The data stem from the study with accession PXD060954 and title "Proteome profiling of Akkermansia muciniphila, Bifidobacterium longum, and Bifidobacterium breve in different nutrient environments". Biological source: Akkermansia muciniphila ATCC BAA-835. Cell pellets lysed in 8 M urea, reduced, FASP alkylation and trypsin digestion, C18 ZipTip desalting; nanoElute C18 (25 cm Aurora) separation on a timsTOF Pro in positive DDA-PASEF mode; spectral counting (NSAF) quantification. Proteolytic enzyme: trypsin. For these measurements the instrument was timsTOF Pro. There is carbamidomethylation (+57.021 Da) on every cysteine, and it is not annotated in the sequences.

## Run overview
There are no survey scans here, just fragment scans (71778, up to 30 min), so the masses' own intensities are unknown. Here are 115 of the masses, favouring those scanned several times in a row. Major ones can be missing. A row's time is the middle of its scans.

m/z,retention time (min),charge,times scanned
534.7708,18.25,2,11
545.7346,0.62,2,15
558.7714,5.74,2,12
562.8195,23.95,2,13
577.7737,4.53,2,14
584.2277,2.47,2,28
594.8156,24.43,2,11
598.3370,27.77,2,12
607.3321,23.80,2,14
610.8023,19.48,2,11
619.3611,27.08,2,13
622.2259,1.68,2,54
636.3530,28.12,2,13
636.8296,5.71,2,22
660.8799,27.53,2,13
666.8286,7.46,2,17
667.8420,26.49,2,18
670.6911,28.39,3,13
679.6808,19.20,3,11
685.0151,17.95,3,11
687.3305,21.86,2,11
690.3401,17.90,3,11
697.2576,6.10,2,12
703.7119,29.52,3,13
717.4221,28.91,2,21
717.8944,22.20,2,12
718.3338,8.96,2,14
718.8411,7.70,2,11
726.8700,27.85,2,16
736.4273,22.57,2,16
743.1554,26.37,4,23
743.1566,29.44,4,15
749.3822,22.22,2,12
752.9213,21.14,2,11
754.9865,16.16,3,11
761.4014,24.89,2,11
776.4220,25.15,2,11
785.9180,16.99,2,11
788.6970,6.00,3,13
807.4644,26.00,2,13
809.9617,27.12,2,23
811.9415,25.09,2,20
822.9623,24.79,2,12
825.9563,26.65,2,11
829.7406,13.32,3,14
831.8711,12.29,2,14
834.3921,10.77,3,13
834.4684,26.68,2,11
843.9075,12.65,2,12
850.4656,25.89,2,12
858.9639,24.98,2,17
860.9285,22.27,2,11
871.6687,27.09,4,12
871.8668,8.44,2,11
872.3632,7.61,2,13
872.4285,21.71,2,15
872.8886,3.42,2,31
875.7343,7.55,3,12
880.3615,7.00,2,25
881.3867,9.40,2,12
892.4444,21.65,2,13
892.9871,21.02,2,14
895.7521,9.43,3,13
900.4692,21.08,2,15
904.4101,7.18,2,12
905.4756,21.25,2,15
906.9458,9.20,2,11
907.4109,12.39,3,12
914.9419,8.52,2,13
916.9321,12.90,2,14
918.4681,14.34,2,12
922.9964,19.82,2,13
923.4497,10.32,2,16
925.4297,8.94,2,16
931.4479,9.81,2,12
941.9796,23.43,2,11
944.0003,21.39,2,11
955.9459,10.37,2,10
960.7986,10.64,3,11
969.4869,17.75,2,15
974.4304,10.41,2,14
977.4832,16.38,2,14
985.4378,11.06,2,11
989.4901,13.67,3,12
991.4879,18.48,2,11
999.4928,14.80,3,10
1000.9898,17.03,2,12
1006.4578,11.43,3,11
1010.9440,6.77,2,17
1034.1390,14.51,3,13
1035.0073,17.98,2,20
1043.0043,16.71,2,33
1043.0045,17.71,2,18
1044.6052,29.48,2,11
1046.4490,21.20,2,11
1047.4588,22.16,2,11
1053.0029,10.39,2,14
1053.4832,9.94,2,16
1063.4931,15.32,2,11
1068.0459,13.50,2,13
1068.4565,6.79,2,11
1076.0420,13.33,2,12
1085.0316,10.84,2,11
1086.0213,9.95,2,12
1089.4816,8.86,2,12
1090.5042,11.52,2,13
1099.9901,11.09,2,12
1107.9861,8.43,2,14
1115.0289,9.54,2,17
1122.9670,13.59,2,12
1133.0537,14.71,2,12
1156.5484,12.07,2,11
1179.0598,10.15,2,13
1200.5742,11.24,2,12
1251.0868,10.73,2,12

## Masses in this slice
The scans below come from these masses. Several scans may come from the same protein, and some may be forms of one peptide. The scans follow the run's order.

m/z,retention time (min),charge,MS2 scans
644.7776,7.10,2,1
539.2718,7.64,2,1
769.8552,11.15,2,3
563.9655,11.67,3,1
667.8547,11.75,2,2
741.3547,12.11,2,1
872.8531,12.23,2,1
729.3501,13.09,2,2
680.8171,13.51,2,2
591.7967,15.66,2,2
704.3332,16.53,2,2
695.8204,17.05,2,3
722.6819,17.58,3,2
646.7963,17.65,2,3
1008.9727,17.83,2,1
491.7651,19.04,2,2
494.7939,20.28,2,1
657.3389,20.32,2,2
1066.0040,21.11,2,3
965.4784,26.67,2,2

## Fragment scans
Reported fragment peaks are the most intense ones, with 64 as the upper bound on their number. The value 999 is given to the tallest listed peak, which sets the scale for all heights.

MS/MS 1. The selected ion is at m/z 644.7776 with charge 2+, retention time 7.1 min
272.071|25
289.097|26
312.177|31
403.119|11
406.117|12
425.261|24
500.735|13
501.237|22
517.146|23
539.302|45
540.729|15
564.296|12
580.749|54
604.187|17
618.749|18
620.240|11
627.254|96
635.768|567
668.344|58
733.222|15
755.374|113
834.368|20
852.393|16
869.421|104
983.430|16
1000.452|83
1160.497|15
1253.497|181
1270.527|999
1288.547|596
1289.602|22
Fragment assignments:
1288.547  prec
635.768  prec-H2O^2
755.374  y6
869.421  y7
1000.452  y8
668.344  y5
580.749  y9^2
539.302  y4
312.177  y2
289.097  b2
272.071  b2-NH3
425.261  y3
517.146  b4-NH3
604.187  b5-NH3
983.430  y8-NH3
852.393  y7-NH3
1160.497  y9
733.222  b6-NH3
500.735  y8^2
ID: QCMNSENLHR, high

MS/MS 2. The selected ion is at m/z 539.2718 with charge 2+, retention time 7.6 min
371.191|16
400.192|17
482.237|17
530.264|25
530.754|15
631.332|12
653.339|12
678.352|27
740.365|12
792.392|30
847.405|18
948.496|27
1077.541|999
Fragment assignments:
1077.541  prec
792.392  y7
948.496  y8
678.352  y6
530.264  prec-H2O^2
400.192  b3
482.237  y4
530.754  prec-NH3^2
740.365  b7
653.339  b6
ID: ERNPVGSYR, fairly high

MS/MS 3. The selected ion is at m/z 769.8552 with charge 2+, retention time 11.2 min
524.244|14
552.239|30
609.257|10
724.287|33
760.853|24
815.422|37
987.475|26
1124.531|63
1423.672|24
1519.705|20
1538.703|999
Fragment assignments:
1538.703  prec
1124.531  y10
815.422  y7
724.287  b7
552.239  b5
987.475  y9
760.853  prec-H2O^2
1423.672  y13
524.244  a5
609.257  b6
ID: DGLEHGDPEETIAR, fairly high

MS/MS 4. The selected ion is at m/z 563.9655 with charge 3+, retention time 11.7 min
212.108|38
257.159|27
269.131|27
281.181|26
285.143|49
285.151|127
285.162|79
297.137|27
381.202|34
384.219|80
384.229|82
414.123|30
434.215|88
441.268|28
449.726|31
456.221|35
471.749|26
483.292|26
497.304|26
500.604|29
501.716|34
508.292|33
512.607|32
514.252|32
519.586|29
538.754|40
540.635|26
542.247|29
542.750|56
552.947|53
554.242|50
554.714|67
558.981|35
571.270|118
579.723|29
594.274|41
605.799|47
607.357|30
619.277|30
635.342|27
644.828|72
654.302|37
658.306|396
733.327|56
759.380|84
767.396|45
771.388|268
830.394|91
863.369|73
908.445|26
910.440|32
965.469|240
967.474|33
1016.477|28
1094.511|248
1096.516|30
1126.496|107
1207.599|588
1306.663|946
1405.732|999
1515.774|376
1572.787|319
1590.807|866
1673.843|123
Fragment assignments:
1405.732  y12
1306.663  y11
1590.807  y14
1207.599  y10
658.306  y5
1515.774  b14
1572.787  y14-H2O
771.388  y6
1094.511  y9
965.469  y8
285.151  b3
571.270  y4
434.215  y3
384.229  b4
644.828  y11-H2O^2
554.242  y4-NH3
767.396  y13^2
538.754  y9-H2O^2
441.268  internal-VVLE
257.159  a3
483.292  b5
908.445  y7
ID: VGQVVLEGHISHCVR, high

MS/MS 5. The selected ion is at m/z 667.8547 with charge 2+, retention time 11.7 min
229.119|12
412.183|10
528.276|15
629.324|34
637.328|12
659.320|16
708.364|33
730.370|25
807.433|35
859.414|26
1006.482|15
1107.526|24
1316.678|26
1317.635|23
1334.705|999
Fragment assignments:
1334.705  prec
807.433  y7
708.364  y6
528.276  b5
637.328  y5
412.183  b4-NH3
ID: KGENVVAAEVYR, fairly high
Probable second peptide in the scan: VETFETPQDAAK (2+, m/z 668.32): b2 229.119, y6 629.324, y7 730.370, y8 859.414, y9 1006.482, y10 1107.526

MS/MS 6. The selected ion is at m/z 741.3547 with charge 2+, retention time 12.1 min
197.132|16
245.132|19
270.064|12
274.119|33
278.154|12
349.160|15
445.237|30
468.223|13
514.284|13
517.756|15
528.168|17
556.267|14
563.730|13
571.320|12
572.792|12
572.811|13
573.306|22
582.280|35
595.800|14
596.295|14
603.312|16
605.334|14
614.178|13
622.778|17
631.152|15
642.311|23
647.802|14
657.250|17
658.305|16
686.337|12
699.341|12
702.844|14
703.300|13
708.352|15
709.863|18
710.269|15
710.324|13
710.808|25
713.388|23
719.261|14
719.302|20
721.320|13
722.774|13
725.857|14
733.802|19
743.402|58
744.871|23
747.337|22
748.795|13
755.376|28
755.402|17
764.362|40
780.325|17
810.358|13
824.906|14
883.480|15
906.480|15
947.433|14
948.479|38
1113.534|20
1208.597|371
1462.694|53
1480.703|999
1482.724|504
Fragment assignments:
1208.597  y10
948.479  y8
274.119  b2
445.237  y4
780.325  b6
595.800  y10-H2O^2
556.267  y9^2
596.295  y10-NH3^2
ID: SWPYVM[Oxidation]KEPSNK, fairly high

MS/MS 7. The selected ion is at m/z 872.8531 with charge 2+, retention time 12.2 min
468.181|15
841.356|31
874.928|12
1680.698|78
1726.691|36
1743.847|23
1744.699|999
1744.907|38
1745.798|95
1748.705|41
Fragment assignments:
1744.699  prec
468.181  b5
ID: HSDGAYLECQDM[Oxidation]FR, low

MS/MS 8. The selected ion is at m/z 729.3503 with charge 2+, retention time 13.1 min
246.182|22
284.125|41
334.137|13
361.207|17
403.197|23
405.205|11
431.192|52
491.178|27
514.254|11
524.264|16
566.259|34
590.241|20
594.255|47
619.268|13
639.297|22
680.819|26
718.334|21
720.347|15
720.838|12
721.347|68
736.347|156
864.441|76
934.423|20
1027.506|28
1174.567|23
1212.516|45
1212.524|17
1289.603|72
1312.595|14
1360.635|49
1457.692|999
Fragment assignments:
1457.692  prec
736.347  y6
864.441  y7
1289.603  y10
431.192  b4
1360.635  y11
594.255  b5
284.125  b3
566.259  a5
1027.506  y8
491.178  internal-PDYD
680.819  y11^2
403.197  a4
1174.567  y9
246.182  y2
639.297  y5
718.334  y6-H2O
590.241  internal-PDYDV
934.423  b8
361.207  y3
1212.524  b10
524.264  y4
720.347  prec-H2O^2
334.137  internal-ADF
720.838  prec-NH3^2
514.254  y8^2
ID: PADFYKPDYDVK, high

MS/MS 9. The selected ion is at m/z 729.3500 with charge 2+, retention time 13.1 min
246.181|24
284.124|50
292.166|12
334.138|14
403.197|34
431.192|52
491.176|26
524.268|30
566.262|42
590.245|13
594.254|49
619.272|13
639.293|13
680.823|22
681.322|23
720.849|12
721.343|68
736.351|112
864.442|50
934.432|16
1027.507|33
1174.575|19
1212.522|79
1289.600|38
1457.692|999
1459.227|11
The same precursor as scan 8 and at about the same time. Recurring here: that scan's y4, y5, y6, y7, y8, y9, y10 and y11^2.
Fragment assignments:
1457.692  prec
736.351  y6
1212.522  b10
431.192  b4
864.442  y7
284.124  b3
594.254  b5
566.262  a5
1289.600  y10
403.197  a4
1027.507  y8
524.268  y4
491.176  internal-PDYD
246.181  y2
681.322  y11^2 13C
680.823  y11^2
1174.575  y9
934.432  b8
334.138  internal-ADF
590.245  internal-PDYDV
639.293  y5
ID: PADFYKPDYDVK, high

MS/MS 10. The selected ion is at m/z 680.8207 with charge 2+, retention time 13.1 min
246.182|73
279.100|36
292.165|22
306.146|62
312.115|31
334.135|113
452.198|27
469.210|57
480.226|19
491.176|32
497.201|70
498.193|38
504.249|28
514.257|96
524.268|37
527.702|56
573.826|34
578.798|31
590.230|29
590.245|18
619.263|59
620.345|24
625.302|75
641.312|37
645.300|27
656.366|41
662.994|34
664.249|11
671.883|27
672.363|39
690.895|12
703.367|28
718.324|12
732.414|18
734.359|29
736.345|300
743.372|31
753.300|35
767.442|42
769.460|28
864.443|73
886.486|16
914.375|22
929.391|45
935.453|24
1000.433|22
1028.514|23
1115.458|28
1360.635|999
Relative to scan 9, the neutral mass is about 97.06 Da lighter. The peaks in common include scan 9's y2, y4, y6 and y7. Moved by the same mass: scan 9's b4 to 334.135 (b3 here), b5 to 497.201 (b4 here), b10 to 1115.458 (b9 here).
Fragment assignments:
1360.635  prec
736.345  y6
334.135  b3
514.257  y8^2
625.302  b5
246.182  y2
864.443  y7
497.201  b4
306.146  a3
524.268  y4
491.176  internal-PDYD
1115.458  b9
645.300  y10^2
1000.433  b8
590.245  internal-PDYDV
718.324  y6-H2O
ID: ADFYKPDYDVK, high

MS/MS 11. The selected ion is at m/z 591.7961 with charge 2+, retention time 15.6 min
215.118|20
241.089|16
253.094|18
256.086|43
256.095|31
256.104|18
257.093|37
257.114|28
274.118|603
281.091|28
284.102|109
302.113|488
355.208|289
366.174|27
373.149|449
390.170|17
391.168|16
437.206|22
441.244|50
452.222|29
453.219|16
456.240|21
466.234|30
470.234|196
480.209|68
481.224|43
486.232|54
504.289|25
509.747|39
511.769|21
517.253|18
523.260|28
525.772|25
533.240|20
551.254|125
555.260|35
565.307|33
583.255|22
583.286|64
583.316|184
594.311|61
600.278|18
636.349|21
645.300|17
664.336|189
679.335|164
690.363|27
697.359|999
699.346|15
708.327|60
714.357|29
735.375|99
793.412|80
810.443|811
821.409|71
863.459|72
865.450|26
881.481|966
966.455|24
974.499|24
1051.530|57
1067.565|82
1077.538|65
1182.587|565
Fragment assignments:
697.359  y6
881.481  y8
810.443  y7
274.118  a2
1182.587  prec
302.113  b2
373.149  b3
355.208  y3
470.234  y4
583.316  y5
284.102  b2-H2O
1067.565  y9
793.412  y7-NH3
583.286  prec-NH3^2
486.232  b4
441.244  y8^2
565.307  y5-H2O
452.222  y4-H2O
366.174  internal-IDH
525.772  y9-NH3^2
583.255  b5-NH3
456.240  internal-LNID
253.094  internal-DH
600.278  b5
ID: DWALNIDHAK, high

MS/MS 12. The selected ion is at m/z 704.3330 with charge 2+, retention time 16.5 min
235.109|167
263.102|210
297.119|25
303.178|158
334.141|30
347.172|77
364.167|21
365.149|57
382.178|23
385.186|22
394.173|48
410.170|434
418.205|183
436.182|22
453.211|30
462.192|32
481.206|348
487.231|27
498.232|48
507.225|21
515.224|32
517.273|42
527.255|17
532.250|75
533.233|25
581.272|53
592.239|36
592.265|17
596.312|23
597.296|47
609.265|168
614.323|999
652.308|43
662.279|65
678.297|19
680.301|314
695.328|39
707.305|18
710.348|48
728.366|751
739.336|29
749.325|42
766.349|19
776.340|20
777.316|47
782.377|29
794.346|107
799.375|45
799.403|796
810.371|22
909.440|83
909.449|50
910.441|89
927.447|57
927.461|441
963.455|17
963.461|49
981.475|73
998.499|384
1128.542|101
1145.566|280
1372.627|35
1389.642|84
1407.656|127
Fragment assignments:
614.323  y5
799.403  y7
728.366  y6
927.461  y8
410.170  b3
998.499  y9
481.206  b4
680.301  b6
1145.566  y10
263.102  b2
418.205  y3
609.265  b5
235.109  a2
303.178  y2
1407.656  prec
794.346  b7
1128.542  y10-NH3
910.441  y8-NH3
347.172  internal-FAQ
981.475  y9-NH3
581.272  a5
909.449  y8-H2O
597.296  y5-NH3
777.316  b7-NH3
652.308  a6
517.273  y4
695.328  prec-H2O^2
592.239  b5-NH3
453.211  a4
782.377  y7-NH3
596.312  y5-H2O
382.178  a3
776.340  b7-H2O
766.349  a7
ID: DFFAQANPVDQR, high

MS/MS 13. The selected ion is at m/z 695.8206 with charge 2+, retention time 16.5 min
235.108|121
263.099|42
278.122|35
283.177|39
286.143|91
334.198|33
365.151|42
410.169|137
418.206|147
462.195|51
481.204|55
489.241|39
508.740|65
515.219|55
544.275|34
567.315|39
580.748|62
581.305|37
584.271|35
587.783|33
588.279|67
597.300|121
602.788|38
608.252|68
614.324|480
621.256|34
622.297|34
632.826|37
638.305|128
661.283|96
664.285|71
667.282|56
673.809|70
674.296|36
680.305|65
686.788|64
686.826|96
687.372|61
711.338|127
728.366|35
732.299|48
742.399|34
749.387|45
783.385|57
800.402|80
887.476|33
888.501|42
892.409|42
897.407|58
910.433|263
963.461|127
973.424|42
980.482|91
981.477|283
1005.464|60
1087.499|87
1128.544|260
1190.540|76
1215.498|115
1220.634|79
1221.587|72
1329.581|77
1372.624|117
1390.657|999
Compared with scan 12, this peptide measures about 17.02 Da lighter. Recurring here: that scan's b2, b3, b4, b6, y3 and y5. Moved by the same mass: that scan's y6 to 711.338, y8 to 910.433, y9 to 981.477, y10 to 1128.544.
Fragment assignments:
614.324  y5
981.477  y9
910.433  y8
1128.544  y10
418.206  y3
410.169  b3
638.305  y11^2
711.338  y6
963.461  y9-H2O
235.108  a2
597.300  y5-NH3
686.826  prec-H2O^2
680.305  b6
481.204  b4
263.099  b2
973.424  b9
ID: DFFAQAN[Ammonia-loss]PVDQR, medium

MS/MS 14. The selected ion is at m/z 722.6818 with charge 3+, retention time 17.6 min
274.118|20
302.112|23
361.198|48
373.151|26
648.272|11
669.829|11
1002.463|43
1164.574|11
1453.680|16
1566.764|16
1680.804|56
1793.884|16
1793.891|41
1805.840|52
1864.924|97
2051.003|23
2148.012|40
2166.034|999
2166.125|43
Compared with scan 11, the neutral mass is about 983.45 Da heavier. The peaks in common include scan 11's b2 and b3. Shifted by that mass: that scan's y4 to 1453.680 (y13 here), y5 to 1566.764 (y14 here), y6 to 1680.804 (y15 here), y7 to 1793.891 (y16 here), y8 to 1864.924 (y17 here).
Fragment assignments:
2166.034  prec
1864.924  y17
1680.804  y15
1805.840  b17
361.198  y2
1002.463  y9
1793.891  y16
373.151  b3
302.112  b2
2051.003  y18
274.118  a2
1453.680  y13
1566.764  y14
669.829  y12^2
1164.574  b10
648.272  y5
ID: DWALNIDHAKPGTVDGDWR, high

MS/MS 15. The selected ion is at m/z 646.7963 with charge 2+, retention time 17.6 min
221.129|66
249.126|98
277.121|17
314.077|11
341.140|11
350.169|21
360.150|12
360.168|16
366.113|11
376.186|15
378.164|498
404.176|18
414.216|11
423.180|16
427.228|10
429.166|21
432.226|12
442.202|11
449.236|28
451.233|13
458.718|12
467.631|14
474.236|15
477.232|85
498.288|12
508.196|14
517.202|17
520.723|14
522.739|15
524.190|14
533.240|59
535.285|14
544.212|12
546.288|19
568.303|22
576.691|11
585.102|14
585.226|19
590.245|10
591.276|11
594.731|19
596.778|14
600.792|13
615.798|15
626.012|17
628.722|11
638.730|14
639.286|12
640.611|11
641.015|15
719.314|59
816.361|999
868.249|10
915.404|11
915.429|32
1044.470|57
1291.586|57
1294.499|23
Fragment assignments:
816.361  y7
378.164  b3
249.126  b2
477.232  b4
221.129  a2
719.314  y6
533.240  y4
1044.470  y9
915.429  y8
449.236  a4
350.169  a3
585.226  internal-PADWD
376.186  internal-FEV
522.739  y9^2
360.150  b3-H2O
ID: TFEVPADWDGR, high

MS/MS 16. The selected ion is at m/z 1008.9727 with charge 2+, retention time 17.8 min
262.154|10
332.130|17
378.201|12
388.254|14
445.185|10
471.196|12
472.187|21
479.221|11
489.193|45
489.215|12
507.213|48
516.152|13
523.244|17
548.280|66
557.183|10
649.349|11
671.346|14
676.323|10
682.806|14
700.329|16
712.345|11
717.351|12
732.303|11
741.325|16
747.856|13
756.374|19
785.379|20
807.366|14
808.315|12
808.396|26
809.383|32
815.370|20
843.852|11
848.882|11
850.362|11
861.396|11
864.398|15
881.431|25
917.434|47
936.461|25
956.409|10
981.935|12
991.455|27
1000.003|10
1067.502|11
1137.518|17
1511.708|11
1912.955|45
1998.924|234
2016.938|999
Fragment assignments:
2016.938  prec
548.280  y4
507.213  b5
808.396  y6
936.461  y7
332.130  b3-NH3
1137.518  y9
700.329  b7-NH3
489.215  b5-H2O
717.351  b7
479.221  a5
ID: QGYGTPIYSNQPYPFER, fairly high

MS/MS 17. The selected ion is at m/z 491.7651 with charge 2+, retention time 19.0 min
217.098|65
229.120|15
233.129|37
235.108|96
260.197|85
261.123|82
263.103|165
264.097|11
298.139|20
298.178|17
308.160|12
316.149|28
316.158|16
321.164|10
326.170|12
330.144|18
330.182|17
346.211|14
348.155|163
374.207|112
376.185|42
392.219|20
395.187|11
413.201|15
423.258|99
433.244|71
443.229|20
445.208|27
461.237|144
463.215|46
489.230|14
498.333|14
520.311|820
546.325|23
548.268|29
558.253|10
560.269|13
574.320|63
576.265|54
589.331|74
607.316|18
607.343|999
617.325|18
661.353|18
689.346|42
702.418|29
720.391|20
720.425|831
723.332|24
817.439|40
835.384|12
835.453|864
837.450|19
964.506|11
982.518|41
Fragment assignments:
607.343  y5
835.453  y7
720.425  y6
520.311  y4
263.103  b2
348.155  internal-SPY
461.237  internal-ISPY
374.207  internal-PYL
423.258  y3
235.108  a2
260.197  y2
261.123  internal-PY
589.331  y5-H2O
463.215  b4
376.185  b3
982.518  prec
817.439  y7-H2O
233.129  internal-PY-CO
702.418  y6-H2O
316.149  internal-DIS
445.208  b4-H2O
723.332  b6
298.139  internal-DIS-H2O
330.144  internal-SPY-H2O
413.201  internal-DISP
560.269  b5
ID: FDISPYLK, high

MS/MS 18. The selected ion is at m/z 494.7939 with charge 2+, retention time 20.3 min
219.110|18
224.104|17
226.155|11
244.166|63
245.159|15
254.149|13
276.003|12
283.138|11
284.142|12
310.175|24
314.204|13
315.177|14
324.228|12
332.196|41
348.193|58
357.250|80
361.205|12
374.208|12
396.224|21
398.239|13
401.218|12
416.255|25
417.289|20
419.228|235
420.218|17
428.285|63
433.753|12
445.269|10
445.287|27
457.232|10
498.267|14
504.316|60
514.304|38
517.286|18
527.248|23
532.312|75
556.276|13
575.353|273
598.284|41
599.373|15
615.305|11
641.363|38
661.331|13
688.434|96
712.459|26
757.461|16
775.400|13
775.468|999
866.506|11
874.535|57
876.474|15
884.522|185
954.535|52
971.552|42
Fragment assignments:
775.468  y7
575.353  y5
419.228  internal-SIFA
688.434  y6
357.250  y3
244.166  y2
428.285  y4
348.193  internal-SIF
874.535  y8
332.196  internal-IFA
396.224  b4-H2O
219.110  internal-FA
757.461  y7-H2O
283.138  b3-H2O
615.305  b6-NH3
226.155  y2-H2O
ID: NVSIFALPK, high

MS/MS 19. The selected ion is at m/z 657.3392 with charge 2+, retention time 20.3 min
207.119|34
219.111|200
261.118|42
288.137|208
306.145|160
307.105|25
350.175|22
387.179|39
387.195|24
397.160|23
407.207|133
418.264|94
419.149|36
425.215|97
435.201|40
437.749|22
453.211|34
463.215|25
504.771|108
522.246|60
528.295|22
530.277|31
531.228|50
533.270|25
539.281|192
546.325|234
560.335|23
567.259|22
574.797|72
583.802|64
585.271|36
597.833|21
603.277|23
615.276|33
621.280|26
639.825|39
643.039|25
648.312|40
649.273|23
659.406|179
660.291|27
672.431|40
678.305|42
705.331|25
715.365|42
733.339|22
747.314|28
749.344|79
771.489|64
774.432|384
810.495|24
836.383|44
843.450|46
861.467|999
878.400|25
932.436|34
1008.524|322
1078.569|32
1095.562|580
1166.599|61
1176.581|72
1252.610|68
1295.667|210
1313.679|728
Fragment assignments:
861.467  y8
1095.562  y10
774.432  y7
1008.524  y9
546.325  y5
288.137  b3-H2O
219.111  b2
539.281  y10-H2O^2
659.406  y6
306.145  b3
504.771  y9^2
425.215  a4
418.264  y4
574.797  y11-H2O^2
583.802  y11^2
1166.599  y11
843.450  y8-H2O
435.201  b4-H2O
453.211  b4
878.400  b8-H2O
463.215  internal-FSDL
ID: FASFSDLQSALK, high

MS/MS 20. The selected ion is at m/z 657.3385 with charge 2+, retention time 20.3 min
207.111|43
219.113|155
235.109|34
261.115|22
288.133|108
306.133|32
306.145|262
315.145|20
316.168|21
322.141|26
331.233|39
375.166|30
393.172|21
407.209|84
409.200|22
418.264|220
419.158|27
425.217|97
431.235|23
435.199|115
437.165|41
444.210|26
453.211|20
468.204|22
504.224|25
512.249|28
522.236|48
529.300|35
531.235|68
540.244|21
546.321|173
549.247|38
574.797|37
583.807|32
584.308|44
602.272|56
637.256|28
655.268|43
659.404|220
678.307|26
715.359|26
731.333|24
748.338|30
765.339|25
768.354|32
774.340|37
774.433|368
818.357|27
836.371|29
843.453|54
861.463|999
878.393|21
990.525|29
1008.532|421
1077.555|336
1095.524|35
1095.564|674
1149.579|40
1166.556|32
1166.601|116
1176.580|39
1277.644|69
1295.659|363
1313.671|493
Same precursor as scan 19 and at about the same time. The peaks in common include that scan's y5, y6, y7, y8, y9, y10, y11 and y11^2.
Fragment assignments:
861.463  y8
1095.564  y10
1313.671  prec
1008.532  y9
774.433  y7
1077.555  y10-H2O
306.145  b3
659.404  y6
418.264  y4
546.321  y5
219.113  b2
1166.601  y11
435.199  b4-H2O
288.133  b3-H2O
425.217  a4
843.453  y8-H2O
522.236  b5-H2O
584.308  y11^2 13C
655.268  b6
207.111  internal-SF-CO
437.165  internal-SFSD
331.233  y3
574.797  y11-H2O^2
529.300  y5-NH3
235.109  internal-SF
768.354  b7
583.807  y11^2
990.525  y9-H2O
637.256  b6-H2O
512.249  a5
444.210  internal-SDLQ
322.141  internal-SFS
431.235  y8^2
878.393  b8-H2O
540.244  b5
453.211  b4
ID: FASFSDLQSALK, high

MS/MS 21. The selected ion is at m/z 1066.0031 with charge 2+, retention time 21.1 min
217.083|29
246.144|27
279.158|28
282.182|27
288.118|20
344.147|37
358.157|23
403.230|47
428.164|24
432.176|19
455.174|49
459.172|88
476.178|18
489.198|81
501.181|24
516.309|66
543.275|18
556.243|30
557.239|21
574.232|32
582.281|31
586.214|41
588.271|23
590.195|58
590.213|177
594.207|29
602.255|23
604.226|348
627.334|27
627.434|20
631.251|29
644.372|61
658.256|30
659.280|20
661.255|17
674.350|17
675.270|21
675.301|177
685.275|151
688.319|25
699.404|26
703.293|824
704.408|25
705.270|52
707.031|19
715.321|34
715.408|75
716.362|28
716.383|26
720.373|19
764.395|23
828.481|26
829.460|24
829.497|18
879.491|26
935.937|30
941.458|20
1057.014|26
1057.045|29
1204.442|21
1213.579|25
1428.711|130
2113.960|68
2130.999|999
Fragment assignments:
2130.999  prec
703.293  b6
604.226  b5
675.301  a6
685.275  b6-H2O
1428.711  y13
459.172  internal-DEDV
489.198  b4
715.408  y7
516.309  y5
644.372  y6
403.230  y4
586.214  b5-H2O
344.147  internal-EDV
627.334  y6-NH3
828.481  y8
1057.014  prec-H2O^2
358.157  internal-IDE
764.395  y14^2
1204.442  b10
ID: MIDEDVPCEDVLAQLNAAK, high

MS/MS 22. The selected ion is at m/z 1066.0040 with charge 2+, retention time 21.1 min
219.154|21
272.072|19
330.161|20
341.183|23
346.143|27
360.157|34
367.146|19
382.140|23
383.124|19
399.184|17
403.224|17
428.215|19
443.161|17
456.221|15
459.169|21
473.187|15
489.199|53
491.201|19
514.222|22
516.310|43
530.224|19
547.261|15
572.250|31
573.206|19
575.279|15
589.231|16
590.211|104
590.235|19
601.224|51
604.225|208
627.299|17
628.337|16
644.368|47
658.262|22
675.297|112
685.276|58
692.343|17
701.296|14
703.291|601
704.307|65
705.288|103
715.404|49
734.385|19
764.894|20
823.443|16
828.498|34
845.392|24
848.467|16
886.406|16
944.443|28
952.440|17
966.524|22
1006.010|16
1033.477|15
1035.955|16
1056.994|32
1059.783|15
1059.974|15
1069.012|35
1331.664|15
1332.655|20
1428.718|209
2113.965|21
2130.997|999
Same precursor as scan 21 and at about the same time. Recurring here: scan 21's b5, b6, y4, y5, y6, y7, y8 and y13.
Fragment assignments:
2130.997  prec
703.291  b6
1428.718  y13
604.225  b5
675.297  a6
685.276  b6-H2O
489.199  b4
601.224  internal-PCEDV
715.404  y7
644.368  y6
516.310  y5
360.157  b3
828.498  y8
1056.994  prec-H2O^2
459.169  internal-DEDV
403.224  y4
473.187  internal-IDED
1331.664  y12
ID: MIDEDVPCEDVLAQLNAAK, high

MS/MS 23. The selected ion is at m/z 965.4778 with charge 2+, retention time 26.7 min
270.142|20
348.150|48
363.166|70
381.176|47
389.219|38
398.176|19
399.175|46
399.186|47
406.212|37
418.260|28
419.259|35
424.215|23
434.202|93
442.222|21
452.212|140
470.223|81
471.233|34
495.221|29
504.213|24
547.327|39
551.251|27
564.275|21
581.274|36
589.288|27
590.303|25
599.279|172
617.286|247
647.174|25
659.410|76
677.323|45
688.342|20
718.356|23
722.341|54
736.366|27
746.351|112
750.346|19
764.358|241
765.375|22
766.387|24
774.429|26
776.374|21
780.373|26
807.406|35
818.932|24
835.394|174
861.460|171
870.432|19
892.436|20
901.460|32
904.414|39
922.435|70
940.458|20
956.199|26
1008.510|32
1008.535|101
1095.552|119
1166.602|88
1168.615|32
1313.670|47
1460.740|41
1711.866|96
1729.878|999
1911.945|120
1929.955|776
Relative to scan 19, this peptide measures about 616.28 Da heavier. Recurring here: that scan's y4, y6, y7, y8, y9, y10 and y11. Shifted by that mass: that scan's b2 to 835.394 (b8 here), b3 to 922.435 (b9 here).
Fragment assignments:
1729.878  y16
1929.955  prec
617.286  b6
764.358  b7
835.394  b8
599.279  b6-H2O
861.460  y8
452.212  b5-H2O
1095.552  y10
746.351  b7-H2O
1008.535  y9
1711.866  y16-H2O
1166.602  y11
470.223  b5
659.410  y6
922.435  b9
399.186  b4
381.176  b4-H2O
1313.670  y12
1460.740  y13
904.414  b9-H2O
807.406  a8
418.260  y4
736.366  a7
774.429  y7
766.387  y14^2
892.436  y17-NH3^2
270.142  a3
ID: EAPTAFFASFSDLQSALK, high

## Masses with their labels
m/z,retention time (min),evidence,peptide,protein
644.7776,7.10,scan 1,QCMNSENLHR,Metal-sensitive transcriptional repressor (B2UN44)
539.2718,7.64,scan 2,ERNPVGSYR,beta-galactosidase (B2UQC2)
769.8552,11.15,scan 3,DGLEHGDPEETIAR,Metal-sensitive transcriptional repressor (B2UN44)
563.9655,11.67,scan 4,VGQVVLEGHISHCVR,Metal-sensitive transcriptional repressor (B2UN44)
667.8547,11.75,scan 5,KGENVVAAEVYR,beta-galactosidase (B2UQC2)
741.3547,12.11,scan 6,SWPYVM[Oxidation]KEPSNK,beta-galactosidase (B2UQC2)
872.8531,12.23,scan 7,HSDGAYLECQDM[Oxidation]FR (uncertain),"beta-galactosidase (B2UQC2), if the peptide is right"
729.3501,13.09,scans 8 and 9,PADFYKPDYDVK,beta-galactosidase (B2UQC2)
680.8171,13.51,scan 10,ADFYKPDYDVK,beta-galactosidase (B2UQC2)
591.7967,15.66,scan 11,DWALNIDHAK,beta-galactosidase (B2UQC2)
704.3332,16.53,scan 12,DFFAQANPVDQR,beta-galactosidase (B2UQC2)
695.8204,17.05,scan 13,DFFAQAN[Ammonia-loss]PVDQR (uncertain),"beta-galactosidase (B2UQC2), if the peptide is right"
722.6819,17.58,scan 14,DWALNIDHAKPGTVDGDWR,beta-galactosidase (B2UQC2)
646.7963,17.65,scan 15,TFEVPADWDGR,beta-galactosidase (B2UQC2)
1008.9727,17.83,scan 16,QGYGTPIYSNQPYPFER,beta-galactosidase (B2UQC2)
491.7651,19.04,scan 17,FDISPYLK,beta-galactosidase (B2UQC2)
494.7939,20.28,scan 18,NVSIFALPK,beta-galactosidase (B2UQC2)
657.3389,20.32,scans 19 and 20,FASFSDLQSALK,beta-galactosidase (B2UQC2)
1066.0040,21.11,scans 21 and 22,MIDEDVPCEDVLAQLNAAK,Metal-sensitive transcriptional repressor (B2UN44)
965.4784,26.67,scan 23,EAPTAFFASFSDLQSALK,beta-galactosidase (B2UQC2)

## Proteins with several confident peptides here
- Scans 1, 3, 4, 21 and 22: 4 peptides of Metal-sensitive transcriptional repressor (Amuc_1838, B2UN44). These scans cover residues 3-12, 27-45 and 51-79 of its 91 residues.
- Scans 2, 5, 6, 8, 9, 10, 11, 12, 14, 15, 16, 17, 18, 19, 20 and 23: 14 peptides of beta-galactosidase (Amuc_0824, B2UQC2). These scans cover residues 51-68, 96-107, 121-149, 156-164, 166-176, 210-229, 250-258 and 263-293 of its 1264 residues. Scans 7 and 13 may belong here too.